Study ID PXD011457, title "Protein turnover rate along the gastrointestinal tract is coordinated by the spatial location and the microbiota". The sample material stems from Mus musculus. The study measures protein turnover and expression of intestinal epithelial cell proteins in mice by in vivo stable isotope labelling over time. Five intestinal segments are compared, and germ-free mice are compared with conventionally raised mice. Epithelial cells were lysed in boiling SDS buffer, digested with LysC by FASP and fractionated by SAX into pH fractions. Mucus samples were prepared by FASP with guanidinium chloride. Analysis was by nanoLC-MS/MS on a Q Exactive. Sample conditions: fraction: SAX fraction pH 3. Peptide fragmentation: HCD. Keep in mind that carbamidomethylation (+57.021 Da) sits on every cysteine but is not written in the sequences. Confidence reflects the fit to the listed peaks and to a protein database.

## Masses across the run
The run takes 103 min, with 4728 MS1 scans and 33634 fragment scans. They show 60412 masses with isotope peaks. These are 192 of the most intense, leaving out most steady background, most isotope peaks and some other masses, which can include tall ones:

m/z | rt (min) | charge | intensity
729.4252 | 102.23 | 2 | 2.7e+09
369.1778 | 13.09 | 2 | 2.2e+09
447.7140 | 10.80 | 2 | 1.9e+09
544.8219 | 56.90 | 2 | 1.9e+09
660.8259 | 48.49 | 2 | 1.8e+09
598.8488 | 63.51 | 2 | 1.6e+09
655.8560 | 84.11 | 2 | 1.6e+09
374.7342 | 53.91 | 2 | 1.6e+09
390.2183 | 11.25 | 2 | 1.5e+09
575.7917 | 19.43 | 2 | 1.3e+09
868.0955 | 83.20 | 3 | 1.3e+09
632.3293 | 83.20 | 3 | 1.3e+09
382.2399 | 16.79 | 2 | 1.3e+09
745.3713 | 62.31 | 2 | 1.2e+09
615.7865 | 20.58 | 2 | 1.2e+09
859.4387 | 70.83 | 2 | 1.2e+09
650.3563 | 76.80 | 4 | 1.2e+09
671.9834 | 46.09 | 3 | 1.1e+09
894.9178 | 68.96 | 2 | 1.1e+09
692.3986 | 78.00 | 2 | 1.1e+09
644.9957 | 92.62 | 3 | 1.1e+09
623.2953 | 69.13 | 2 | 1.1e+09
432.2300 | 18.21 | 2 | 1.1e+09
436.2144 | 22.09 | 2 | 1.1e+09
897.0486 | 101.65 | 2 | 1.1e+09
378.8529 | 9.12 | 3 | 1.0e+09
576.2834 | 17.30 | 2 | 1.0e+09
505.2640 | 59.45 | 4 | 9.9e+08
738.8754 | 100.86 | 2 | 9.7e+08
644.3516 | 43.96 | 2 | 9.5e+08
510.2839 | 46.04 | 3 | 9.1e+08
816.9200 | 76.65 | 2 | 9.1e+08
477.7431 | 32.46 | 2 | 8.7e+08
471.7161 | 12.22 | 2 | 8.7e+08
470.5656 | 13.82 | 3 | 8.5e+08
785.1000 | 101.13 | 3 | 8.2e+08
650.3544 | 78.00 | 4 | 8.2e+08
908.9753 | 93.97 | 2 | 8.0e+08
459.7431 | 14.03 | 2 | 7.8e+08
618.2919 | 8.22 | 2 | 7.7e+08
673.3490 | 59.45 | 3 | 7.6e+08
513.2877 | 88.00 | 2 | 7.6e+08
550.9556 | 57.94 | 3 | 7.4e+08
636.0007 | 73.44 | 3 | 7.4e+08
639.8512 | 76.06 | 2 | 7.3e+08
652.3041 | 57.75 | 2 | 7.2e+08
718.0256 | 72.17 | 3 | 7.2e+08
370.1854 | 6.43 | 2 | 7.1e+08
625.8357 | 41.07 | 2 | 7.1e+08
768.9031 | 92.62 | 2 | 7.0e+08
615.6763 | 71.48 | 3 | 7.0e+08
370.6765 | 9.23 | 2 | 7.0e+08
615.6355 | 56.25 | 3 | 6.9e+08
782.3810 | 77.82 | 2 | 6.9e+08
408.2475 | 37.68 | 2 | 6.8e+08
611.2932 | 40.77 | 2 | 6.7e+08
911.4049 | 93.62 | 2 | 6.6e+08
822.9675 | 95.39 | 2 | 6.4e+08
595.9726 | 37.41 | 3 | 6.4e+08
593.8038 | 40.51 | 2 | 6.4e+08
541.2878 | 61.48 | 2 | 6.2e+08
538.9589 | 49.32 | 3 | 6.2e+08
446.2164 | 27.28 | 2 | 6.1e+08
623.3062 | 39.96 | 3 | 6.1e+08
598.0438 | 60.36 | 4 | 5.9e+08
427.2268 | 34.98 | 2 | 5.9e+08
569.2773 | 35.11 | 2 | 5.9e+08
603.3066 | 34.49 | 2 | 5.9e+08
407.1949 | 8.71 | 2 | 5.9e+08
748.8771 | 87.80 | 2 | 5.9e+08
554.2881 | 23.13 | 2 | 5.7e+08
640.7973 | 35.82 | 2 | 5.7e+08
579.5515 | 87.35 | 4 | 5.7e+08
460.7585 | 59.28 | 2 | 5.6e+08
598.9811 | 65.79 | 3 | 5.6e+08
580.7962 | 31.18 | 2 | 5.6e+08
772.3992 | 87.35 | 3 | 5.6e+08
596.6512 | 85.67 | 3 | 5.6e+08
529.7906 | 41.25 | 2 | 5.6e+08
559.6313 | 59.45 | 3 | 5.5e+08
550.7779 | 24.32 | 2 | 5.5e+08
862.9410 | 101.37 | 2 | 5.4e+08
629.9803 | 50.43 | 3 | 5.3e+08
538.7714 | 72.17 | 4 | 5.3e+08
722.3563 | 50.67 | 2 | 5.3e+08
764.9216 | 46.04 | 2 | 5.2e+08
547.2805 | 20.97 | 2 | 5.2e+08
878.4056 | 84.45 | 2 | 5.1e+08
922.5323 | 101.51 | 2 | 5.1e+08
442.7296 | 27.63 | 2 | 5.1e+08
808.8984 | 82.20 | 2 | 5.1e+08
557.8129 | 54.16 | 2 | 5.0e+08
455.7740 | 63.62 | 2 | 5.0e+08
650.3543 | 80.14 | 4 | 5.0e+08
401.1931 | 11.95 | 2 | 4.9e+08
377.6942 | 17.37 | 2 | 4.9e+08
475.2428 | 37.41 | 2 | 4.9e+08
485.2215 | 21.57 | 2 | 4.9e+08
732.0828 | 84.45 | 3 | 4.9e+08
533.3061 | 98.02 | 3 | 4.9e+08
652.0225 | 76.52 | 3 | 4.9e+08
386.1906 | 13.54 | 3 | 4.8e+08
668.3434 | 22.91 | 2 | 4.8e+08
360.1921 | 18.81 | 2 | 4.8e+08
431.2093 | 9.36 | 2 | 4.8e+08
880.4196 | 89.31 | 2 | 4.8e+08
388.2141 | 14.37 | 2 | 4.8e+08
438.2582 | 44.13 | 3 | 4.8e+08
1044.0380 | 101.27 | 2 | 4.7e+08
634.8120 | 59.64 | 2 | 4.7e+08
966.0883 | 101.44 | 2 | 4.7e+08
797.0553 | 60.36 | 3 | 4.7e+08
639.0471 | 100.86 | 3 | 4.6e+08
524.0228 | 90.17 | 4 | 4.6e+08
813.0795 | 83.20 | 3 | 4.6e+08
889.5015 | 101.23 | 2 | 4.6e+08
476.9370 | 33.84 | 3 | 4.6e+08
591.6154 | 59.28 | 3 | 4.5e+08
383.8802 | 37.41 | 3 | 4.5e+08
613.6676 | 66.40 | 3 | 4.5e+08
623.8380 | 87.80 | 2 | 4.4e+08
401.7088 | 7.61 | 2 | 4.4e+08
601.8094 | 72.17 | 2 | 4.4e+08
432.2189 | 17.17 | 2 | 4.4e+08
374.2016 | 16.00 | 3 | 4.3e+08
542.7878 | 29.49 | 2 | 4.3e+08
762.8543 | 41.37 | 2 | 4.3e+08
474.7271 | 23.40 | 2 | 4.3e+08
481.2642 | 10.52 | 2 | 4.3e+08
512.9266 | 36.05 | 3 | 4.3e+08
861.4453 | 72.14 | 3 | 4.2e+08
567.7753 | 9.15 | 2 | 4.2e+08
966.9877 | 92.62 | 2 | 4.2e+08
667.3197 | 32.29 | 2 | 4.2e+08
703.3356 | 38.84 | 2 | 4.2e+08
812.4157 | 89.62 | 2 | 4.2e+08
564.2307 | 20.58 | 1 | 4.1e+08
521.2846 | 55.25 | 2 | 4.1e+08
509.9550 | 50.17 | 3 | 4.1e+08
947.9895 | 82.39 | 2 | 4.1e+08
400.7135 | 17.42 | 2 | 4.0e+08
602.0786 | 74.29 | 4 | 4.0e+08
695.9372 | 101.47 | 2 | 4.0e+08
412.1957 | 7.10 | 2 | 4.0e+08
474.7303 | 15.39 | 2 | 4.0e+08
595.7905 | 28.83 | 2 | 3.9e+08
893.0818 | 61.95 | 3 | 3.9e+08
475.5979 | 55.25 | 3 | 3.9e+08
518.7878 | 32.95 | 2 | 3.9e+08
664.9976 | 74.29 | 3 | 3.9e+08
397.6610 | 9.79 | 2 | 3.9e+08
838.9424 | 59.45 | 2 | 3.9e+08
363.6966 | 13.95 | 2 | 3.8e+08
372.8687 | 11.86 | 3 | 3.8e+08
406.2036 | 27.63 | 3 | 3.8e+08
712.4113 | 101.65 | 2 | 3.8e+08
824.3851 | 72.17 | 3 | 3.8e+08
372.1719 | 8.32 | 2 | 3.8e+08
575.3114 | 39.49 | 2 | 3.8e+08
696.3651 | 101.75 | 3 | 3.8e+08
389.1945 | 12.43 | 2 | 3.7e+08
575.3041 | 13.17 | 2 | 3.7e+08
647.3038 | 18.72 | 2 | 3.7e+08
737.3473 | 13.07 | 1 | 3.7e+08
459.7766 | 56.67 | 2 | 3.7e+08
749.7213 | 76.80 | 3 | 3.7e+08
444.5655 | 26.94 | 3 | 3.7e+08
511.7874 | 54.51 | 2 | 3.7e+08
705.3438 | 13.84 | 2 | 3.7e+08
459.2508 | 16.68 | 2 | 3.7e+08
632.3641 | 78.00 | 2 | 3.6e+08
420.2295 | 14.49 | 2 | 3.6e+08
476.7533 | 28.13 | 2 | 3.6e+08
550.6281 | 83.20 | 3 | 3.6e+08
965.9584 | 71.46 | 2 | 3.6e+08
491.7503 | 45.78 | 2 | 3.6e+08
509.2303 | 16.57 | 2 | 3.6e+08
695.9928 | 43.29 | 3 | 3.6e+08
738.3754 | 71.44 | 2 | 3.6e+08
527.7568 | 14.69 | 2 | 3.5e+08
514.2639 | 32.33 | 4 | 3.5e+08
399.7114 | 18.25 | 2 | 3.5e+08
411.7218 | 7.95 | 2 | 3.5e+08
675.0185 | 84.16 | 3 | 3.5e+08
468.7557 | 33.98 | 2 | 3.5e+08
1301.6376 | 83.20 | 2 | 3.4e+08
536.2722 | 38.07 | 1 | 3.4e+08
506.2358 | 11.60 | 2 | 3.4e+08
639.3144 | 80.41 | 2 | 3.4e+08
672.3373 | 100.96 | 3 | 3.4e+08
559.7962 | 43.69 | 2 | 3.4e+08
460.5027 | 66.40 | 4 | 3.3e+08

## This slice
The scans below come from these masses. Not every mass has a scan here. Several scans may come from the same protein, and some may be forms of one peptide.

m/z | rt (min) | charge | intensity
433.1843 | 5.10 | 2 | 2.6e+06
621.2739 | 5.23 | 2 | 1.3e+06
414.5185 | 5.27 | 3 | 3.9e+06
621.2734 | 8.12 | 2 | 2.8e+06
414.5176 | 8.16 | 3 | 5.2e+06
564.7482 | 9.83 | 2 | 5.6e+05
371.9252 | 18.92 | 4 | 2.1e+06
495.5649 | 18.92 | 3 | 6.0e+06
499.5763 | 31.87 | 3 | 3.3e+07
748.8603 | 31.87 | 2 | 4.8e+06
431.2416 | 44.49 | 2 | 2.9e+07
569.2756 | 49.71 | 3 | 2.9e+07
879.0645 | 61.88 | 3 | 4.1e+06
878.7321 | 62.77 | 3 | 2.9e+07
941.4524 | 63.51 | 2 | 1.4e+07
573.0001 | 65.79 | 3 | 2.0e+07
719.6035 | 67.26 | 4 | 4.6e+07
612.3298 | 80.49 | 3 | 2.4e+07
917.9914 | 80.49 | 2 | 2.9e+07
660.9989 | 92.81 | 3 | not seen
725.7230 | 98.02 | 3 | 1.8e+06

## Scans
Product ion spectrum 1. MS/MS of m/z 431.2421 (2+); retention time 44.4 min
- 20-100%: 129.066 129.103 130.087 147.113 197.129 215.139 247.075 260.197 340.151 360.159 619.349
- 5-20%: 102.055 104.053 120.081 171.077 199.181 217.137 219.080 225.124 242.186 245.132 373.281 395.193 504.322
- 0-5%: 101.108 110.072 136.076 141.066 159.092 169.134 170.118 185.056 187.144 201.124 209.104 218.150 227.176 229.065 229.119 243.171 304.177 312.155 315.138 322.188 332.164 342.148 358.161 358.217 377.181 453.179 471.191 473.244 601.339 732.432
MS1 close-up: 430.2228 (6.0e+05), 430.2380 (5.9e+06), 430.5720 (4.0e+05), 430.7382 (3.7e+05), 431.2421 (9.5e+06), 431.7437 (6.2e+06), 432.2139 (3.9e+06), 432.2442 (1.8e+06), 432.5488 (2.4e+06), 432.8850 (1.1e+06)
Identified fragments:
m/z 147.113: y1+
m/z 260.197: y2+
m/z 373.281: y3+
m/z 504.322: y4+
m/z 619.349: y5+
m/z 732.432: y6+
m/z 358.161: b3+
m/z 129.103: y1-H2O+
m/z 130.087: y1-NH3+
m/z 242.186: y2-H2O+
m/z 243.171: y2-NH3+
m/z 601.339: y5-H2O+
m/z 225.124: b2-H2O+
m/z 340.151: b3-H2O+
m/z 471.191: b4-H2O+
m/z 102.055: a1+
m/z 215.139: a2+
m/z 199.181: internal-LL-CO
m/z 201.124: internal-ID-CO
m/z 217.137: internal-ML-CO
m/z 219.080: internal-DM-CO
m/z 227.176: internal-LL
m/z 229.119: internal-ID
m/z 245.132: internal-ML
m/z 247.075: internal-DM
m/z 358.217: internal-MLL
m/z 360.159: internal-IDM
m/z 473.244: internal-IDML
m/z 101.108: K immonium
m/z 104.053: M immonium
Match: EIDMLLK (confidence 99%)
From: Programmed cell death protein 4 (Pdcd4, Q61823)

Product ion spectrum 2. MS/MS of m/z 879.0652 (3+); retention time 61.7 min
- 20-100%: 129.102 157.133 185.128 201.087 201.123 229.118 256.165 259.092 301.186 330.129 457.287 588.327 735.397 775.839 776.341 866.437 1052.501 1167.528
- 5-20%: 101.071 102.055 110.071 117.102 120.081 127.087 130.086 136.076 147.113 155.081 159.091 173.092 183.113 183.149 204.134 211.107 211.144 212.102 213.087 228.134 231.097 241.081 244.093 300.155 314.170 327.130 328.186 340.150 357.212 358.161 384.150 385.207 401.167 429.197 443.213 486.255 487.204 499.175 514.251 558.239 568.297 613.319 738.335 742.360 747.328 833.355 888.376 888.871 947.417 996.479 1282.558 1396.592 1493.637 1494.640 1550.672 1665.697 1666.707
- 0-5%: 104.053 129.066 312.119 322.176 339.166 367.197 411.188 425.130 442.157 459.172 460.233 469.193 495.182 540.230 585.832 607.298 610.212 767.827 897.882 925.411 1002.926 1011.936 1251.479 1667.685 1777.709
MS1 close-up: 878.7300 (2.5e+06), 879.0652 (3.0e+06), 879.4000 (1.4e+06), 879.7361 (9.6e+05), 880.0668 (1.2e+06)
Identified fragments:
m/z 147.113: y1+
m/z 204.134: y2+
m/z 301.186: y3+
m/z 457.287: y4+
m/z 588.327: y5+
m/z 735.397: y6+
m/z 866.437: y7+
m/z 1052.501: y9+
m/z 1167.528: y10+
m/z 1282.558: y11+
m/z 1396.592: y12+
m/z 1493.637: y13+
m/z 747.328: y13++
m/z 1550.672: y14+
m/z 775.839: y14++
m/z 1665.697: y15+
m/z 833.355: y15++
m/z 897.882: y16++
m/z 947.417: y17++
m/z 1011.936: y18++
m/z 185.128: b2+
m/z 256.165: b3+
m/z 385.207: b4+
m/z 514.251: b5+
m/z 613.319: b6+
m/z 742.360: b7+
m/z 129.102: y1-H2O+
m/z 130.086: y1-NH3+
m/z 1777.709: y16-NH3+
m/z 888.871: y16-H2O++
m/z 1002.926: y18-H2O++
m/z 367.197: b4-H2O+
m/z 157.133: a2+
m/z 357.212: a4+
m/z 486.255: a5+
m/z 127.087: internal-GP-CO
m/z 155.081: internal-GP
m/z 173.092: internal-AE-CO
m/z 201.087: internal-AE
m/z 201.123: internal-EV-CO
m/z 211.107: internal-EV-H2O
m/z 212.102: internal-PN
m/z 229.118: internal-EV
m/z 231.097: internal-EE-CO
m/z 241.081: internal-EE-H2O
m/z 259.092: internal-EE
m/z 312.119: internal-AEE-H2O
m/z 314.170: internal-LAE
m/z 327.130: internal-PND
m/z 328.186: internal-VEV
m/z 330.129: internal-AEE
m/z 340.150: internal-EEV-H2O
m/z 358.161: internal-EEV
m/z 384.150: internal-DGPN
m/z 401.167: internal-VQ[Deamidated]DG
m/z 429.197: internal-AEEV
m/z 442.157: internal-PNDD
m/z 443.213: internal-LAEE
m/z 487.204: internal-EEVE
m/z 499.175: internal-PNDDG
m/z 102.055: E immonium
m/z 104.053: M immonium
m/z 120.081: F immonium
m/z 776.341: y14++ iso1
m/z 1494.640: y13+ iso1
m/z 1666.707: y15+ iso1
Match: ALAEEVEVQ[Deamidated]DGPNDDGEMFMRPGK (confidence 55%); ALAEEVEVQDGPNDDGEMFMRPGK picked at isotope +1 (confidence 30%)
Deamidation and a 13C precursor both add about 1 Da.
From: Cytochrome c1, heme protein, mitochondrial (Cyc1, Q9D0M3)

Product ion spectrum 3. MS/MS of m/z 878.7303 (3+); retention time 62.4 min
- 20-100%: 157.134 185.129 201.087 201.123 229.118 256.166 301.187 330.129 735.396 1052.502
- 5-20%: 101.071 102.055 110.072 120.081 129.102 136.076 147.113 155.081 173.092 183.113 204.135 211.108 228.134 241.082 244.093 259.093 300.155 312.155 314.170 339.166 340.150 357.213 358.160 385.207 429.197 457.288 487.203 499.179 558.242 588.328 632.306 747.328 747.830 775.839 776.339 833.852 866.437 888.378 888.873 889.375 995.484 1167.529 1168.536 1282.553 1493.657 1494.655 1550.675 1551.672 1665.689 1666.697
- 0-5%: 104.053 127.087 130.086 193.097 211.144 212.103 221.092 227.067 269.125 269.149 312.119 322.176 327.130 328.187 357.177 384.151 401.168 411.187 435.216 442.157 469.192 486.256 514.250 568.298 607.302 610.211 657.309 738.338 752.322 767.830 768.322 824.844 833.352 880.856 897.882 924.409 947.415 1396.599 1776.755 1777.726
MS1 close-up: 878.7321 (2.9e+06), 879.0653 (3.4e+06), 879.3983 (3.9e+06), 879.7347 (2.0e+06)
Identified fragments:
m/z 147.113: y1+
m/z 204.135: y2+
m/z 301.187: y3+
m/z 457.288: y4+
m/z 588.328: y5+
m/z 735.396: y6+
m/z 866.437: y7+
m/z 995.484: y8+
m/z 1052.502: y9+
m/z 1167.529: y10+
m/z 1282.553: y11+
m/z 1396.599: y12+
m/z 1493.657: y13+
m/z 747.328: y13++
m/z 1550.675: y14+
m/z 775.839: y14++
m/z 1665.689: y15+
m/z 833.352: y15++
m/z 185.129: b2+
m/z 256.166: b3+
m/z 385.207: b4+
m/z 514.250: b5+
m/z 129.102: y1-H2O+
m/z 130.086: y1-NH3+
m/z 824.844: y15-NH3++
m/z 888.378: y16-H2O++
m/z 888.873: y16-NH3++
m/z 157.134: a2+
m/z 357.213: a4+
m/z 486.256: a5+
m/z 127.087: internal-GP-CO
m/z 155.081: internal-GP
m/z 173.092: internal-AE-CO
m/z 201.087: internal-AE
m/z 201.123: internal-EV-CO
m/z 211.108: internal-EV-H2O
m/z 212.103: internal-PN
m/z 228.134: internal-VQ
m/z 229.118: internal-EV
m/z 241.082: internal-EE-H2O
m/z 244.093: internal-QD
m/z 259.093: internal-EE
m/z 269.125: internal-GPN
m/z 312.119: internal-AEE-H2O
m/z 314.170: internal-LAE
m/z 327.130: internal-PND
m/z 328.187: internal-VEV
m/z 330.129: internal-AEE
m/z 339.166: internal-EVQ-H2O
m/z 340.150: internal-EEV-H2O
m/z 357.177: internal-EVQ
m/z 358.160: internal-EEV
m/z 384.151: internal-DGPN
m/z 429.197: internal-AEEV
m/z 435.216: internal-FMR
m/z 442.157: internal-PNDD
m/z 487.203: internal-EEVE
m/z 499.179: internal-PNDDG
m/z 101.071: Q immonium
m/z 102.055: E immonium
m/z 104.053: M immonium
m/z 120.081: F immonium
m/z 747.830: y13++ iso1
m/z 833.852: y15++ iso1
m/z 889.375: y16-NH3++ iso1
m/z 1168.536: y10+ iso1
m/z 1494.655: y13+ iso1
m/z 1551.672: y14+ iso1
m/z 1666.697: y15+ iso1
Match: ALAEEVEVQDGPNDDGEMFMRPGK (confidence 99%)
From: Cytochrome c1, heme protein, mitochondrial (Cyc1, Q9D0M3)

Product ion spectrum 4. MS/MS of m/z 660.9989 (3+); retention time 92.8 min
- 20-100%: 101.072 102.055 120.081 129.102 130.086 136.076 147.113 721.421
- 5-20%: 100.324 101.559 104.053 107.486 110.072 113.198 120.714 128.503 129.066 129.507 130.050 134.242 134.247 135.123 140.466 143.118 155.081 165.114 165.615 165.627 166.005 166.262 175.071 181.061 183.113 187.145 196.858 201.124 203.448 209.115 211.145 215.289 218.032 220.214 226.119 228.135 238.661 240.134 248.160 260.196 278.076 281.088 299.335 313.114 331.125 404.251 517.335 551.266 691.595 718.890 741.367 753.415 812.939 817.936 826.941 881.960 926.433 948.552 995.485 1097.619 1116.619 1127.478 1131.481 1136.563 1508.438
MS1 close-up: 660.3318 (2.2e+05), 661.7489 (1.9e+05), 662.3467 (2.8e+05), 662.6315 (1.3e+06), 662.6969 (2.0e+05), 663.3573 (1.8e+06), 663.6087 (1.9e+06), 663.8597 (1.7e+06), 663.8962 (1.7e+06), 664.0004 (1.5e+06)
Identified fragments:
m/z 147.113: y1+
m/z 260.196: y2+
m/z 404.251: y4+
m/z 517.335: y5+
m/z 721.421: y7+
m/z 948.552: y9+
m/z 331.125: b3+
m/z 129.102: y1-H2O+
m/z 130.086: y1-NH3+
m/z 165.114: y3-H2O++
m/z 313.114: b3-H2O+
m/z 175.071: a2+
m/z 101.072: Q immonium
m/z 102.055: E immonium
m/z 104.053: M immonium
m/z 120.081: F immonium
Match: DSQAQRM[Oxidation]AENLGFLGSLK (confidence 90%)
From: Succinate--CoA ligase [GDP-forming] subunit beta, mitochondrial (Suclg2, Q9Z2I8)

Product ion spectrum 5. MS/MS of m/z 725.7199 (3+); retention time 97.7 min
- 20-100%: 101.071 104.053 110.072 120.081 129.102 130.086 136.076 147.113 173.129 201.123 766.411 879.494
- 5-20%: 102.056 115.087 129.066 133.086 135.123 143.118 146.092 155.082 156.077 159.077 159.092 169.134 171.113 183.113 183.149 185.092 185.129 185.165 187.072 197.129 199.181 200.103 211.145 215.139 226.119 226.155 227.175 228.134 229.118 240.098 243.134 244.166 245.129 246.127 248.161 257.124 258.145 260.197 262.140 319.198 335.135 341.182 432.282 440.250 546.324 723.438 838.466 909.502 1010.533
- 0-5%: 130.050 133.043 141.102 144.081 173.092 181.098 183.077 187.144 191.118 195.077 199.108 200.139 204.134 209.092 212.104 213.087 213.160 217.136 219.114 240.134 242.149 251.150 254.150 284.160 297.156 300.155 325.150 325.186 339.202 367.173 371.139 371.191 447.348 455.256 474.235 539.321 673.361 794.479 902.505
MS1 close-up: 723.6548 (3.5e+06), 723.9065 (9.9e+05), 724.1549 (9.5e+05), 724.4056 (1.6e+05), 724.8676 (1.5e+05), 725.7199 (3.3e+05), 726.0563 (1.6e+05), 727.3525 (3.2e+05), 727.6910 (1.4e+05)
Identified fragments:
m/z 147.113: y1+
m/z 248.161: y2+
m/z 319.198: y3+
m/z 432.282: y4+
m/z 546.324: y5+
m/z 766.411: y7+
m/z 879.494: y8+
m/z 1010.533: y9+
m/z 213.087: b2+
m/z 341.182: b3+
m/z 440.250: b4+
m/z 539.321: b5+
m/z 838.466: b8+
m/z 909.502: b9+
m/z 455.256: b9++
m/z 129.102: y1-H2O+
m/z 130.086: y1-NH3+
m/z 195.077: b2-H2O+
m/z 185.092: a2+
m/z 300.155: internal-GEL
m/z 335.135: internal-GYN
m/z 371.191: internal-GELA
m/z 101.071: Q immonium
m/z 102.056: E immonium
m/z 104.053: M immonium
m/z 136.076: Y immonium
Match: DPKVVGELAQQMIGYNLATK (confidence 99%)
From: Succinate--CoA ligase [GDP-forming] subunit beta, mitochondrial (Suclg2, Q9Z2I8)

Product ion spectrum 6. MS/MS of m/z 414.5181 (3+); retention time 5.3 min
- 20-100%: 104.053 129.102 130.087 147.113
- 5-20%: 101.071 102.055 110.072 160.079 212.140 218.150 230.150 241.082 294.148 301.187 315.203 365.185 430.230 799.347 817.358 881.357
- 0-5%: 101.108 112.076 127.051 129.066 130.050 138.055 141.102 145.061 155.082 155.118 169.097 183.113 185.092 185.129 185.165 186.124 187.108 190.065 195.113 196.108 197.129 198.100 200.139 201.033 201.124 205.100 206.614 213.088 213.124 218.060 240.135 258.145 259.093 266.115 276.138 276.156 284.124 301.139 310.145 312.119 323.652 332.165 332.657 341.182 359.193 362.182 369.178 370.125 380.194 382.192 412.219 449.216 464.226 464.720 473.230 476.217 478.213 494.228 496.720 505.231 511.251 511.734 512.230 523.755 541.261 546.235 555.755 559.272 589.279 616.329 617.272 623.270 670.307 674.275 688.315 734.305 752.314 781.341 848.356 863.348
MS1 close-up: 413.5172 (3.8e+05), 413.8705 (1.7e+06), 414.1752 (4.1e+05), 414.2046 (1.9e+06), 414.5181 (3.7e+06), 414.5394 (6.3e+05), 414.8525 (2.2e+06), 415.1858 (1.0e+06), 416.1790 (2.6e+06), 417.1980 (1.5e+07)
Identified fragments:
m/z 147.113: y1+
m/z 294.148: y2+
m/z 365.185: y3+
m/z 494.228: y4+
m/z 623.270: y5+
m/z 752.314: y6+
m/z 881.357: y7+
m/z 505.231: y8++
m/z 555.755: y9++
m/z 310.145: b5++
m/z 129.102: y1-H2O+
m/z 130.087: y1-NH3+
m/z 230.150: y2-CH4SO+
m/z 276.138: y2-H2O+
m/z 301.187: y3-CH4SO+
m/z 430.230: y4-CH4SO+
m/z 476.217: y4-H2O+
m/z 559.272: y5-CH4SO+
m/z 688.315: y6-CH4SO+
m/z 734.305: y6-H2O+
m/z 817.358: y7-CH4SO+
m/z 863.348: y7-H2O+
m/z 473.230: y8-CH4SO++
m/z 496.720: y8-NH3++
m/z 523.755: y9-CH4SO++
m/z 301.139: b5-H2O++
m/z 205.100: a2+
m/z 341.182: internal-TKE-H2O
m/z 359.193: internal-TKE
m/z 101.108: K immonium
m/z 102.055: E immonium
m/z 104.053: M immonium
Match: MTKEEEEAM[Oxidation]K (confidence 99%)
From: Sodium/glucose cotransporter 1 (Slc5a1, Q8C3K6)

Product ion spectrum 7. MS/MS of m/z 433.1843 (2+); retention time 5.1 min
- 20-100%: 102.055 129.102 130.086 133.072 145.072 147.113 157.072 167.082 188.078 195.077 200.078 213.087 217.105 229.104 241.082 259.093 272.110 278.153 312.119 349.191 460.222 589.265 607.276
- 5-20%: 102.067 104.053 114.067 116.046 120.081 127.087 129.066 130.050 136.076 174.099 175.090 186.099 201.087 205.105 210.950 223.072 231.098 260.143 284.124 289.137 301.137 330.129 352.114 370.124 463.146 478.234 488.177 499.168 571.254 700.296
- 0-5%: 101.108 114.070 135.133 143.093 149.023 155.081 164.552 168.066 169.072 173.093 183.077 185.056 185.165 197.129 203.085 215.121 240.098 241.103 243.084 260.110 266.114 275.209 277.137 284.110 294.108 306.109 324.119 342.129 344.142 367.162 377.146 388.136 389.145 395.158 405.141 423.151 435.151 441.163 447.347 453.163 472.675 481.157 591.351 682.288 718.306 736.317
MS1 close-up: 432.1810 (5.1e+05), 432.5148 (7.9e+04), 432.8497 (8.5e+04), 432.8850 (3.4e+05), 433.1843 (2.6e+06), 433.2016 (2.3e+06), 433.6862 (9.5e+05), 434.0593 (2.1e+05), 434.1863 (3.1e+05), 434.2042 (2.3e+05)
Identified fragments:
m/z 147.113: y1+
m/z 278.153: y2+
m/z 349.191: y3+
m/z 478.234: y4+
m/z 607.276: y5+
m/z 736.317: y6+
m/z 259.093: b2+
m/z 388.136: b3+
m/z 129.102: y1-H2O+
m/z 130.086: y1-NH3+
m/z 260.143: y2-H2O+
m/z 460.222: y4-H2O+
m/z 589.265: y5-H2O+
m/z 718.306: y6-H2O+
m/z 241.082: b2-H2O+
m/z 370.124: b3-H2O+
m/z 499.168: b4-H2O+
m/z 102.055: a1+
m/z 231.098: a2+
m/z 312.119: internal-EEA-H2O
m/z 330.129: internal-EEA
m/z 101.108: K immonium
m/z 104.053: M immonium
Match: EEEEAMK (confidence 99%)
From: Sodium/glucose cotransporter 1 (Slc5a1, Q8C3K6)

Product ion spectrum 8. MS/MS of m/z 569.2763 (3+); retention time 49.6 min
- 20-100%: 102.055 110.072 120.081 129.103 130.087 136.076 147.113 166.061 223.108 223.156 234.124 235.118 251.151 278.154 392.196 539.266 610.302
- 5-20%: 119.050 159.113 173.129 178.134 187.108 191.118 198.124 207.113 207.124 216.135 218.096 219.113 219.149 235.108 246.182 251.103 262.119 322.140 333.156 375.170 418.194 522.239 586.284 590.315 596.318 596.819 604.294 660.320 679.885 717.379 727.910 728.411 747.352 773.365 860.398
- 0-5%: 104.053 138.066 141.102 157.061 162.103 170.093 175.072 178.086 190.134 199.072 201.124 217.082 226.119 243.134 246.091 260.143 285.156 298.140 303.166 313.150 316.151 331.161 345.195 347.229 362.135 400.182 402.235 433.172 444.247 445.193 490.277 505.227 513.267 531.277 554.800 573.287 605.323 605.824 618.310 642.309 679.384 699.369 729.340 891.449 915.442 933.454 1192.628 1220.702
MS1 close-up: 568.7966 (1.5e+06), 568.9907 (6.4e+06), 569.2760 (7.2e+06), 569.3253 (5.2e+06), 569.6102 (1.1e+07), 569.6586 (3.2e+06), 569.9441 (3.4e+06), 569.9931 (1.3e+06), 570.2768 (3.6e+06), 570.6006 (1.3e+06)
Identified fragments: none made
Match: unidentified

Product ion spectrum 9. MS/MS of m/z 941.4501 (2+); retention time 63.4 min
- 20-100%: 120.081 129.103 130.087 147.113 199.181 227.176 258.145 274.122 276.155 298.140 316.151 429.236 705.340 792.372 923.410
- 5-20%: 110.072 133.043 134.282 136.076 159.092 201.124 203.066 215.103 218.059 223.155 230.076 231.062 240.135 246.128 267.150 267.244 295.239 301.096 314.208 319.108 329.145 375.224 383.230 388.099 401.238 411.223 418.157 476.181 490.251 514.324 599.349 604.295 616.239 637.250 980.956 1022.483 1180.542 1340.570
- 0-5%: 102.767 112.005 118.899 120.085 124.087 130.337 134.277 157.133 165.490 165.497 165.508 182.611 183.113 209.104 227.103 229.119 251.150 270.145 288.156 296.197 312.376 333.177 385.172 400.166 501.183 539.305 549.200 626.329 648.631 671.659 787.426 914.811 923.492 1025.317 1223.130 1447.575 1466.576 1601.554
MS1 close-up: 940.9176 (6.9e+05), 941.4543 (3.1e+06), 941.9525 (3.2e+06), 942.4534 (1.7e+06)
Identified fragments:
m/z 147.113: y1+
m/z 276.155: y2+
m/z 375.224: y3+
m/z 490.251: y4+
m/z 604.295: y5+
m/z 705.340: y6+
m/z 792.372: y7+
m/z 923.410: y8+
m/z 1022.483: y9+
m/z 1180.542: y11+
m/z 1340.570: y12+
m/z 227.176: b2+
m/z 314.208: b3+
m/z 429.236: b4+
m/z 129.103: y1-H2O+
m/z 130.087: y1-NH3+
m/z 258.145: y2-H2O+
m/z 296.197: b3-H2O+
m/z 411.223: b4-H2O+
m/z 199.181: a2+
m/z 401.238: a4+
m/z 183.113: internal-LS-H2O
m/z 201.124: internal-LS
m/z 203.066: internal-SD
m/z 215.103: internal-DV
m/z 218.059: internal-CG
m/z 229.119: internal-DL
m/z 230.076: internal-ND
m/z 246.128: internal-LC-CO
m/z 274.122: internal-LC
m/z 298.140: internal-LSD-H2O
m/z 301.096: internal-CGT-H2O
m/z 316.151: internal-LSD
m/z 319.108: internal-CGT
m/z 329.145: internal-NDV
m/z 418.157: internal-STND
m/z 476.181: internal-SDLC
m/z 133.043: C(cam) immonium
Match: LLSDLCGTVMSTNDVEK (confidence 99%)
From: Programmed cell death protein 4 (Pdcd4, Q61823)

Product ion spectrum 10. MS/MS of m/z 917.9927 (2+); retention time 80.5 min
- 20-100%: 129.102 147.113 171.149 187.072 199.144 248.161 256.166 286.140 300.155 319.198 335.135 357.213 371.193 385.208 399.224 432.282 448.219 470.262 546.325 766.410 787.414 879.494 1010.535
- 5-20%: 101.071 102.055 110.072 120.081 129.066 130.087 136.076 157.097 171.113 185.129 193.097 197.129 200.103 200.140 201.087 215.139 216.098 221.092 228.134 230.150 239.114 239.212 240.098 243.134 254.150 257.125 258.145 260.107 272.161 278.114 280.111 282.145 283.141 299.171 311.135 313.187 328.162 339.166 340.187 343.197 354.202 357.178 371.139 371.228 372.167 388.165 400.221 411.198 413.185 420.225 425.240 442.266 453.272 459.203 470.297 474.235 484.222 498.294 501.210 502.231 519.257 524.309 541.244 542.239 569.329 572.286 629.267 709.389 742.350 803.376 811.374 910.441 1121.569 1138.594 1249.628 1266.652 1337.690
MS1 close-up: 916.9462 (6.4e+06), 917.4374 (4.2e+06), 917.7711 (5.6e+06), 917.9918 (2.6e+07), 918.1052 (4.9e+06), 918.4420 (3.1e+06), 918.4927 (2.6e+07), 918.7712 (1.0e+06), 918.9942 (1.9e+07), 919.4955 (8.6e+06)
Compared with scan 5, the neutral mass is about 340.17 Da lighter. Recurring here: scan 5's y1+, y2+, y3+, y4+, y5+, y7+, y8+ and y9+. Moved by the same mass: that scan's b8+ to 498.294 (b5+ here), b9+ to 569.329 (b6+ here).
Identified fragments:
m/z 147.113: y1+
m/z 248.161: y2+
m/z 319.198: y3+
m/z 432.282: y4+
m/z 546.325: y5+
m/z 709.389: y6+
m/z 766.410: y7+
m/z 879.494: y8+
m/z 1010.535: y9+
m/z 1138.594: y10+
m/z 1266.652: y11+
m/z 1337.690: y12+
m/z 199.144: b2+
m/z 256.166: b3+
m/z 385.208: b4+
m/z 498.294: b5+
m/z 569.329: b6+
m/z 129.102: y1-H2O+
m/z 130.087: y1-NH3+
m/z 230.150: y2-H2O+
m/z 1121.569: y10-NH3+
m/z 1249.628: y11-NH3+
m/z 171.149: a2+
m/z 357.213: a4+
m/z 470.297: a5+
m/z 157.097: internal-VG
m/z 171.113: internal-IG
m/z 185.129: internal-LA
m/z 187.072: internal-GE
m/z 193.097: internal-GY-CO
m/z 200.103: internal-AQ
m/z 200.140: internal-NL-CO
m/z 215.139: internal-EL-CO
m/z 221.092: internal-GY
m/z 228.134: internal-NL
m/z 243.134: internal-EL
m/z 257.125: internal-QQ
m/z 260.107: internal-QM
m/z 278.114: internal-YN
m/z 282.145: internal-GEL-H2O
m/z 286.140: internal-VGE
m/z 299.171: internal-NLA
m/z 300.155: internal-GEL
m/z 313.187: internal-LAQ
m/z 328.162: internal-AQQ
m/z 335.135: internal-GYN
m/z 371.193: internal-GELA
m/z 388.165: internal-QQM
m/z 399.224: internal-VGEL
m/z 400.221: internal-NLAT
m/z 448.219: internal-IGYN
m/z 459.203: internal-AQQM
m/z 101.071: Q immonium
m/z 102.055: E immonium
m/z 136.076: Y immonium
Match: VVGELAQQMIGYNLATK (confidence 99%)
From: Succinate--CoA ligase [GDP-forming] subunit beta, mitochondrial (Suclg2, Q9Z2I8)

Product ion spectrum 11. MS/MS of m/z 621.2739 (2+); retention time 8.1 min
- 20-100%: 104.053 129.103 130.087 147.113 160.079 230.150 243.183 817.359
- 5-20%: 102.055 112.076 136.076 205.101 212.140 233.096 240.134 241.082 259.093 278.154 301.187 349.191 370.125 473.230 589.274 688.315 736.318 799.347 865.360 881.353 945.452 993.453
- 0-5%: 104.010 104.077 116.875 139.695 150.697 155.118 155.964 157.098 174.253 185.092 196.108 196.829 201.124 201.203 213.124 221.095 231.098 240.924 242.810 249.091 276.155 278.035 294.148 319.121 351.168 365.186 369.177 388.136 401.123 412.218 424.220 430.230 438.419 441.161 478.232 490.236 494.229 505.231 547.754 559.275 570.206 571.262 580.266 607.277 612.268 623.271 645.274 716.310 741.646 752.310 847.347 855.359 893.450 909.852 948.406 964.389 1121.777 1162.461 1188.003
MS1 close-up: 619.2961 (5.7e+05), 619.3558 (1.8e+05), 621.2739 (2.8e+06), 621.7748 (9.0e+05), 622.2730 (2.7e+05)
Compared with scan 7, the neutral mass is about 376.18 Da heavier. Recurring here: scan 7's y1+, y2+, y3+, y4+, y5+ and y6+.
Identified fragments:
m/z 147.113: y1+
m/z 278.154: y2+
m/z 349.191: y3+
m/z 478.232: y4+
m/z 607.277: y5+
m/z 736.318: y6+
m/z 865.360: y7+
m/z 993.453: y8+
m/z 547.754: y9++
m/z 249.091: b2+
m/z 964.389: b8+
m/z 129.103: y1-H2O+
m/z 130.087: y1-NH3+
m/z 847.347: y7-H2O+
m/z 185.092: b2-CH4SO+
m/z 221.095: a2+
m/z 589.274: prec-CH4SO++
m/z 612.268: prec-H2O++
m/z 370.125: internal-EEE-H2O
m/z 388.136: internal-EEE
m/z 102.055: E immonium
m/z 104.053: M immonium
Match: M[Oxidation]TKEEEEAMK (confidence 99%)
From: Sodium/glucose cotransporter 1 (Slc5a1, Q8C3K6)

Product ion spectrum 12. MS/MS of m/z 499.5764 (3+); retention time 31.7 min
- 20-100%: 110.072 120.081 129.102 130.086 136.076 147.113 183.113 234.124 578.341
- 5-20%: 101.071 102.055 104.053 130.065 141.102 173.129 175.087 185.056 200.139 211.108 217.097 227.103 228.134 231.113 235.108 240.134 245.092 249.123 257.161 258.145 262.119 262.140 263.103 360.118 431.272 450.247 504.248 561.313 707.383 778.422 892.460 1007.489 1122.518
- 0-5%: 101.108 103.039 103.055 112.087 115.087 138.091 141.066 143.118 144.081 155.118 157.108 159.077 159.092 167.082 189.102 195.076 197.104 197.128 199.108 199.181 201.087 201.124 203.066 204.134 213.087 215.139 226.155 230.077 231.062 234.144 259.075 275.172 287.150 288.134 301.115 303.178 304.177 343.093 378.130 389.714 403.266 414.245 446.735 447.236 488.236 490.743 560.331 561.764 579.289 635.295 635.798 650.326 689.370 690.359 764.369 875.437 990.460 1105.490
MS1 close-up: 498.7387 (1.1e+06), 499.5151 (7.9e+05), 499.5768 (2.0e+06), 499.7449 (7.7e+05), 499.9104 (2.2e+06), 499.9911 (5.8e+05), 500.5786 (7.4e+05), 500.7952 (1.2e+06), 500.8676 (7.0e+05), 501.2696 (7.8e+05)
Identified fragments:
m/z 147.113: y1+
m/z 275.172: y2+
m/z 138.091: y2++
m/z 431.272: y3+
m/z 578.341: y4+
m/z 707.383: y5+
m/z 778.422: y6+
m/z 389.714: y6++
m/z 892.460: y7+
m/z 446.735: y7++
m/z 1007.489: y8+
m/z 504.248: y8++
m/z 1122.518: y9+
m/z 561.764: y9++
m/z 635.295: y10++
m/z 228.134: b2+
m/z 129.102: y1-H2O+
m/z 130.086: y1-NH3+
m/z 257.161: y2-H2O+
m/z 258.145: y2-NH3+
m/z 414.245: y3-NH3+
m/z 560.331: y4-H2O+
m/z 561.313: y4-NH3+
m/z 689.370: y5-H2O+
m/z 690.359: y5-NH3+
m/z 875.437: y7-NH3+
m/z 990.460: y8-NH3+
m/z 1105.490: y9-NH3+
m/z 211.108: b2-NH3+
m/z 200.139: a2+
m/z 201.087: internal-AE
m/z 203.066: internal-DD-CO
m/z 230.077: internal-DN
m/z 231.062: internal-DD
m/z 234.124: internal-NF-CO
m/z 235.108: internal-FD-CO
m/z 262.119: internal-NF
m/z 263.103: internal-FD
m/z 301.115: internal-DNA
m/z 304.177: internal-FR
m/z 378.130: internal-FDD
m/z 101.071: Q immonium
m/z 101.108: K immonium
m/z 102.055: E immonium
m/z 112.087: R-NH3 immonium
m/z 120.081: F immonium
m/z 447.236: y7++ iso1
m/z 635.798: y10++ iso1
Match: INFDDNAEFRQK (confidence 99%)
From: Succinate--CoA ligase [GDP-forming] subunit beta, mitochondrial (Suclg2, Q9Z2I8)

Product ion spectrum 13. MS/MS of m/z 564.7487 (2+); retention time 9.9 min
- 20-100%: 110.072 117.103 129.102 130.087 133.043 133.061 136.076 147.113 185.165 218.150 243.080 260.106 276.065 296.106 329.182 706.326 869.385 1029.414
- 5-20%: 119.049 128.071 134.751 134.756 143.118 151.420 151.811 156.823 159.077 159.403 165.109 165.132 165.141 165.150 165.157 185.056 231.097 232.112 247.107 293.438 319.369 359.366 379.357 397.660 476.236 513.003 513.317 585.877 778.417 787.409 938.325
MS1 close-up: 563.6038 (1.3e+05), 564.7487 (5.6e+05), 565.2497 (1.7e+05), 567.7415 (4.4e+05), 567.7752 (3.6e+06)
Identified fragments:
m/z 147.113: y1+
m/z 218.150: y2+
m/z 476.236: y4+
m/z 706.326: y6+
m/z 869.385: y7+
m/z 1029.414: y8+
m/z 260.106: b2+
m/z 129.102: y1-H2O+
m/z 130.087: y1-NH3+
m/z 329.182: y3-H2O+
m/z 232.112: a2+
m/z 133.043: C(cam) immonium
m/z 136.076: Y immonium
Match: VCYTEEEAK (confidence 99%)
From: Cytochrome c1, heme protein, mitochondrial (Cyc1, Q9D0M3)

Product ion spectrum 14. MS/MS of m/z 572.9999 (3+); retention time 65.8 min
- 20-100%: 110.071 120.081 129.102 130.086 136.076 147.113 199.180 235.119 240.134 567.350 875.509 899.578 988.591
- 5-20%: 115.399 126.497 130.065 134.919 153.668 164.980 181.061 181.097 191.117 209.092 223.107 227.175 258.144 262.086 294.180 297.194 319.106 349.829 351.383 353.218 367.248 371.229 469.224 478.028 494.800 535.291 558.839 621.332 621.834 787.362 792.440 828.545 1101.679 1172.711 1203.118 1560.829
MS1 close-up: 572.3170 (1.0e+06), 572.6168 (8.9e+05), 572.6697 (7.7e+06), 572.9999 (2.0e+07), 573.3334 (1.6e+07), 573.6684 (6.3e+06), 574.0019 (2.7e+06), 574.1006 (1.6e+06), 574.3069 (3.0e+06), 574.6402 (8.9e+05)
Identified fragments:
m/z 147.113: y1+
m/z 294.180: y2+
m/z 875.509: y7+
m/z 988.591: y8+
m/z 494.800: y8++
m/z 1101.679: y9+
m/z 1172.711: y10+
m/z 227.175: b2+
m/z 129.102: y1-H2O+
m/z 130.086: y1-NH3+
m/z 199.180: a2+
m/z 262.086: internal-NM[Oxidation]
m/z 319.106: internal-GNM[Oxidation]
m/z 367.248: internal-PLR
m/z 120.081: F immonium
Match: LIGNM[Oxidation]ALLPLRSQFK (confidence 99%)
From: Actin-related protein 2/3 complex subunit 3 (Arpc3, Q9JM76)

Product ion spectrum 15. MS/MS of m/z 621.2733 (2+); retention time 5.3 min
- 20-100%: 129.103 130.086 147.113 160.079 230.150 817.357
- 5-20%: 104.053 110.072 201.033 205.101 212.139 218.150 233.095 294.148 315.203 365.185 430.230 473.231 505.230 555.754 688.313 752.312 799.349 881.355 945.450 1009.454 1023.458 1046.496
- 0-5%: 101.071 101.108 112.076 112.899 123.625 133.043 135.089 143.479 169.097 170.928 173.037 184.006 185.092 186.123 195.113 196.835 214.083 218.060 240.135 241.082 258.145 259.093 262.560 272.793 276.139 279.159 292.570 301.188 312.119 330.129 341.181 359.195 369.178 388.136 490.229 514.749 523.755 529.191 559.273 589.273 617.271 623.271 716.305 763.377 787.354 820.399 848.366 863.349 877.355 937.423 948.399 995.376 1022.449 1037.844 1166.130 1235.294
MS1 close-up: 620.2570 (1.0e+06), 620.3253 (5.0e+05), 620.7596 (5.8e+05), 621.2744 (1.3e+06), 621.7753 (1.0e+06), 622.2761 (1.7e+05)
Same neutral mass as scan 6, at another charge and at about the same time. Shared peaks include that scan's y1+, y2+, y3+, y5+, y6+, y7+, y8++ and y9++.
Identified fragments:
m/z 147.113: y1+
m/z 294.148: y2+
m/z 365.185: y3+
m/z 623.271: y5+
m/z 752.312: y6+
m/z 881.355: y7+
m/z 1009.454: y8+
m/z 505.230: y8++
m/z 555.754: y9++
m/z 233.095: b2+
m/z 490.229: b4+
m/z 877.355: b7+
m/z 948.399: b8+
m/z 129.103: y1-H2O+
m/z 130.086: y1-NH3+
m/z 230.150: y2-CH4SO+
m/z 276.139: y2-H2O+
m/z 301.188: y3-CH4SO+
m/z 430.230: y4-CH4SO+
m/z 559.273: y5-CH4SO+
m/z 688.313: y6-CH4SO+
m/z 817.357: y7-CH4SO+
m/z 863.349: y7-H2O+
m/z 945.450: y8-CH4SO+
m/z 473.231: y8-CH4SO++
m/z 1046.496: y9-CH4SO+
m/z 523.755: y9-CH4SO++
m/z 205.101: a2+
m/z 589.273: prec-CH4SO++
m/z 312.119: internal-EEA-H2O
m/z 330.129: internal-EEA
m/z 341.181: internal-TKE-H2O
m/z 359.195: internal-TKE
m/z 388.136: internal-EEE
m/z 101.108: K immonium
m/z 104.053: M immonium
Match: MTKEEEEAM[Oxidation]K (confidence 99%)
From: Sodium/glucose cotransporter 1 (Slc5a1, Q8C3K6)

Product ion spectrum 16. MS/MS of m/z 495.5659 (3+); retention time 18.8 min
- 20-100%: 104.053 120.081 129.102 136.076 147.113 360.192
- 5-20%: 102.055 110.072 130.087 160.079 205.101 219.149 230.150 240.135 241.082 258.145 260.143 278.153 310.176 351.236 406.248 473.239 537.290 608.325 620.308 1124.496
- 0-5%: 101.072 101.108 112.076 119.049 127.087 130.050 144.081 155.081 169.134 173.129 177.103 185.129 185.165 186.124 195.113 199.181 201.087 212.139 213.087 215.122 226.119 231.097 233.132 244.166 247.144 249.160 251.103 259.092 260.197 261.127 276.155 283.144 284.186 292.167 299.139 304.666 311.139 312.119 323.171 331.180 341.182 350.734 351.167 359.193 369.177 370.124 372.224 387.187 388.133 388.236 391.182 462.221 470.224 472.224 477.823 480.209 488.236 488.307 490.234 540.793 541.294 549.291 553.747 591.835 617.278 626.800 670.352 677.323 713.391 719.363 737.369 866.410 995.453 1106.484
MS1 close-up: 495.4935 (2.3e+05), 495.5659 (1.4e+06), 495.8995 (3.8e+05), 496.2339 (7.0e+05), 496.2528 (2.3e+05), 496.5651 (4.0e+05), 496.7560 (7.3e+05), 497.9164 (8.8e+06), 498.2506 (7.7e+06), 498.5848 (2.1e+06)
Against scan 6, this peptide measures about 243.14 Da heavier. The peaks in common include scan 6's y1+. Moved by the same mass: scan 6's y2+ to 537.290 (y4+ here), y3+ to 608.325 (y5+ here), y4+ to 737.369 (y6+ here), y5+ to 866.410 (y7+ here), y6+ to 995.453 (y8+ here).
Identified fragments:
m/z 147.113: y1+
m/z 278.153: y2+
m/z 406.248: y3+
m/z 537.290: y4+
m/z 608.325: y5+
m/z 304.666: y5++
m/z 737.369: y6+
m/z 866.410: y7+
m/z 995.453: y8+
m/z 1124.496: y9+
m/z 626.800: y10++
m/z 677.323: y11++
m/z 490.234: b4+
m/z 129.102: y1-H2O+
m/z 130.087: y1-NH3+
m/z 260.143: y2-H2O+
m/z 261.127: y2-NH3+
m/z 388.236: y3-H2O+
m/z 195.113: y3-NH3++
m/z 719.363: y6-H2O+
m/z 1106.484: y9-H2O+
m/z 553.747: y9-H2O++
m/z 472.224: b4-H2O+
m/z 205.101: a2+
m/z 331.180: internal-AMK
m/z 341.182: internal-TKE-H2O
m/z 359.193: internal-TKE
m/z 369.177: internal-KEE-H2O
m/z 370.124: internal-EEE-H2O
m/z 387.187: internal-KEE
m/z 388.133: internal-EEE
m/z 391.182: internal-MKM
m/z 462.221: internal-AMKM
m/z 488.236: internal-TKEE
m/z 101.108: K immonium
m/z 102.055: E immonium
m/z 104.053: M immonium
Match: MTKEEEEAMKMK (confidence 99%)
From: Sodium/glucose cotransporter 1 (Slc5a1, Q8C3K6)

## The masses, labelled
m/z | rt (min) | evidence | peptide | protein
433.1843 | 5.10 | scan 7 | EEEEAMK | Slc5a1
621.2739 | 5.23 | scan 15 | MTKEEEEAM[Oxidation]K | Slc5a1
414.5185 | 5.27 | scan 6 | MTKEEEEAM[Oxidation]K | Slc5a1
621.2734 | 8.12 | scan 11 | M[Oxidation]TKEEEEAMK | Slc5a1
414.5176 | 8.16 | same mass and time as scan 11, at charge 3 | M[Oxidation]TKEEEEAMK | Slc5a1
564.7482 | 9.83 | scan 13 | VCYTEEEAK | Cyc1
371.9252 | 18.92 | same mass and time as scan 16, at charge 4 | MTKEEEEAMKMK | Slc5a1
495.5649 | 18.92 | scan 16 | MTKEEEEAMKMK | Slc5a1
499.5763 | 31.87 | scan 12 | INFDDNAEFRQK | Suclg2
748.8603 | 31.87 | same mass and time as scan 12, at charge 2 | INFDDNAEFRQK | Suclg2
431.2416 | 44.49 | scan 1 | EIDMLLK | Pdcd4
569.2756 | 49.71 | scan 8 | unknown | -
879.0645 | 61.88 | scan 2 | ALAEEVEVQ[Deamidated]DGPNDDGEMFMRPGK (uncertain) | Cyc1
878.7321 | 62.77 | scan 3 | ALAEEVEVQDGPNDDGEMFMRPGK | Cyc1
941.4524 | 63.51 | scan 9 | LLSDLCGTVMSTNDVEK | Pdcd4
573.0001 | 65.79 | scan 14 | LIGNM[Oxidation]ALLPLRSQFK | Arpc3
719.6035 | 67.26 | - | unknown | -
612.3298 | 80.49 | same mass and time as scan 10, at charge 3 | VVGELAQQMIGYNLATK | Suclg2
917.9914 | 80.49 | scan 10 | VVGELAQQMIGYNLATK | Suclg2
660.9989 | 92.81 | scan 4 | DSQAQRM[Oxidation]AENLGFLGSLK | Suclg2
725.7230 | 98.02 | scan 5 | DPKVVGELAQQMIGYNLATK | Suclg2

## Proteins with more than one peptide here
- Scans 1 and 9: 2 peptides of Programmed cell death protein 4 (Pdcd4, Q61823). These scans cover residues 222-238 and 330-336 of its 469 residues.
- Scans 2, 3 and 13: 2 peptides of Cytochrome c1, heme protein, mitochondrial (Cyc1, Q9D0M3). These scans cover residues 138-170 of its 325 residues.
- Scans 4, 5, 10 and 12: 4 peptides of Succinate--CoA ligase [GDP-forming] subunit beta, mitochondrial (Suclg2, Q9Z2I8). These scans cover residues 110-129, 202-219 and 261-272 of its 433 residues.
- Scans 6, 7, 11, 15 and 16: 3 peptides of Sodium/glucose cotransporter 1 (Slc5a1, Q8C3K6). These scans cover residues 621-632 of its 665 residues.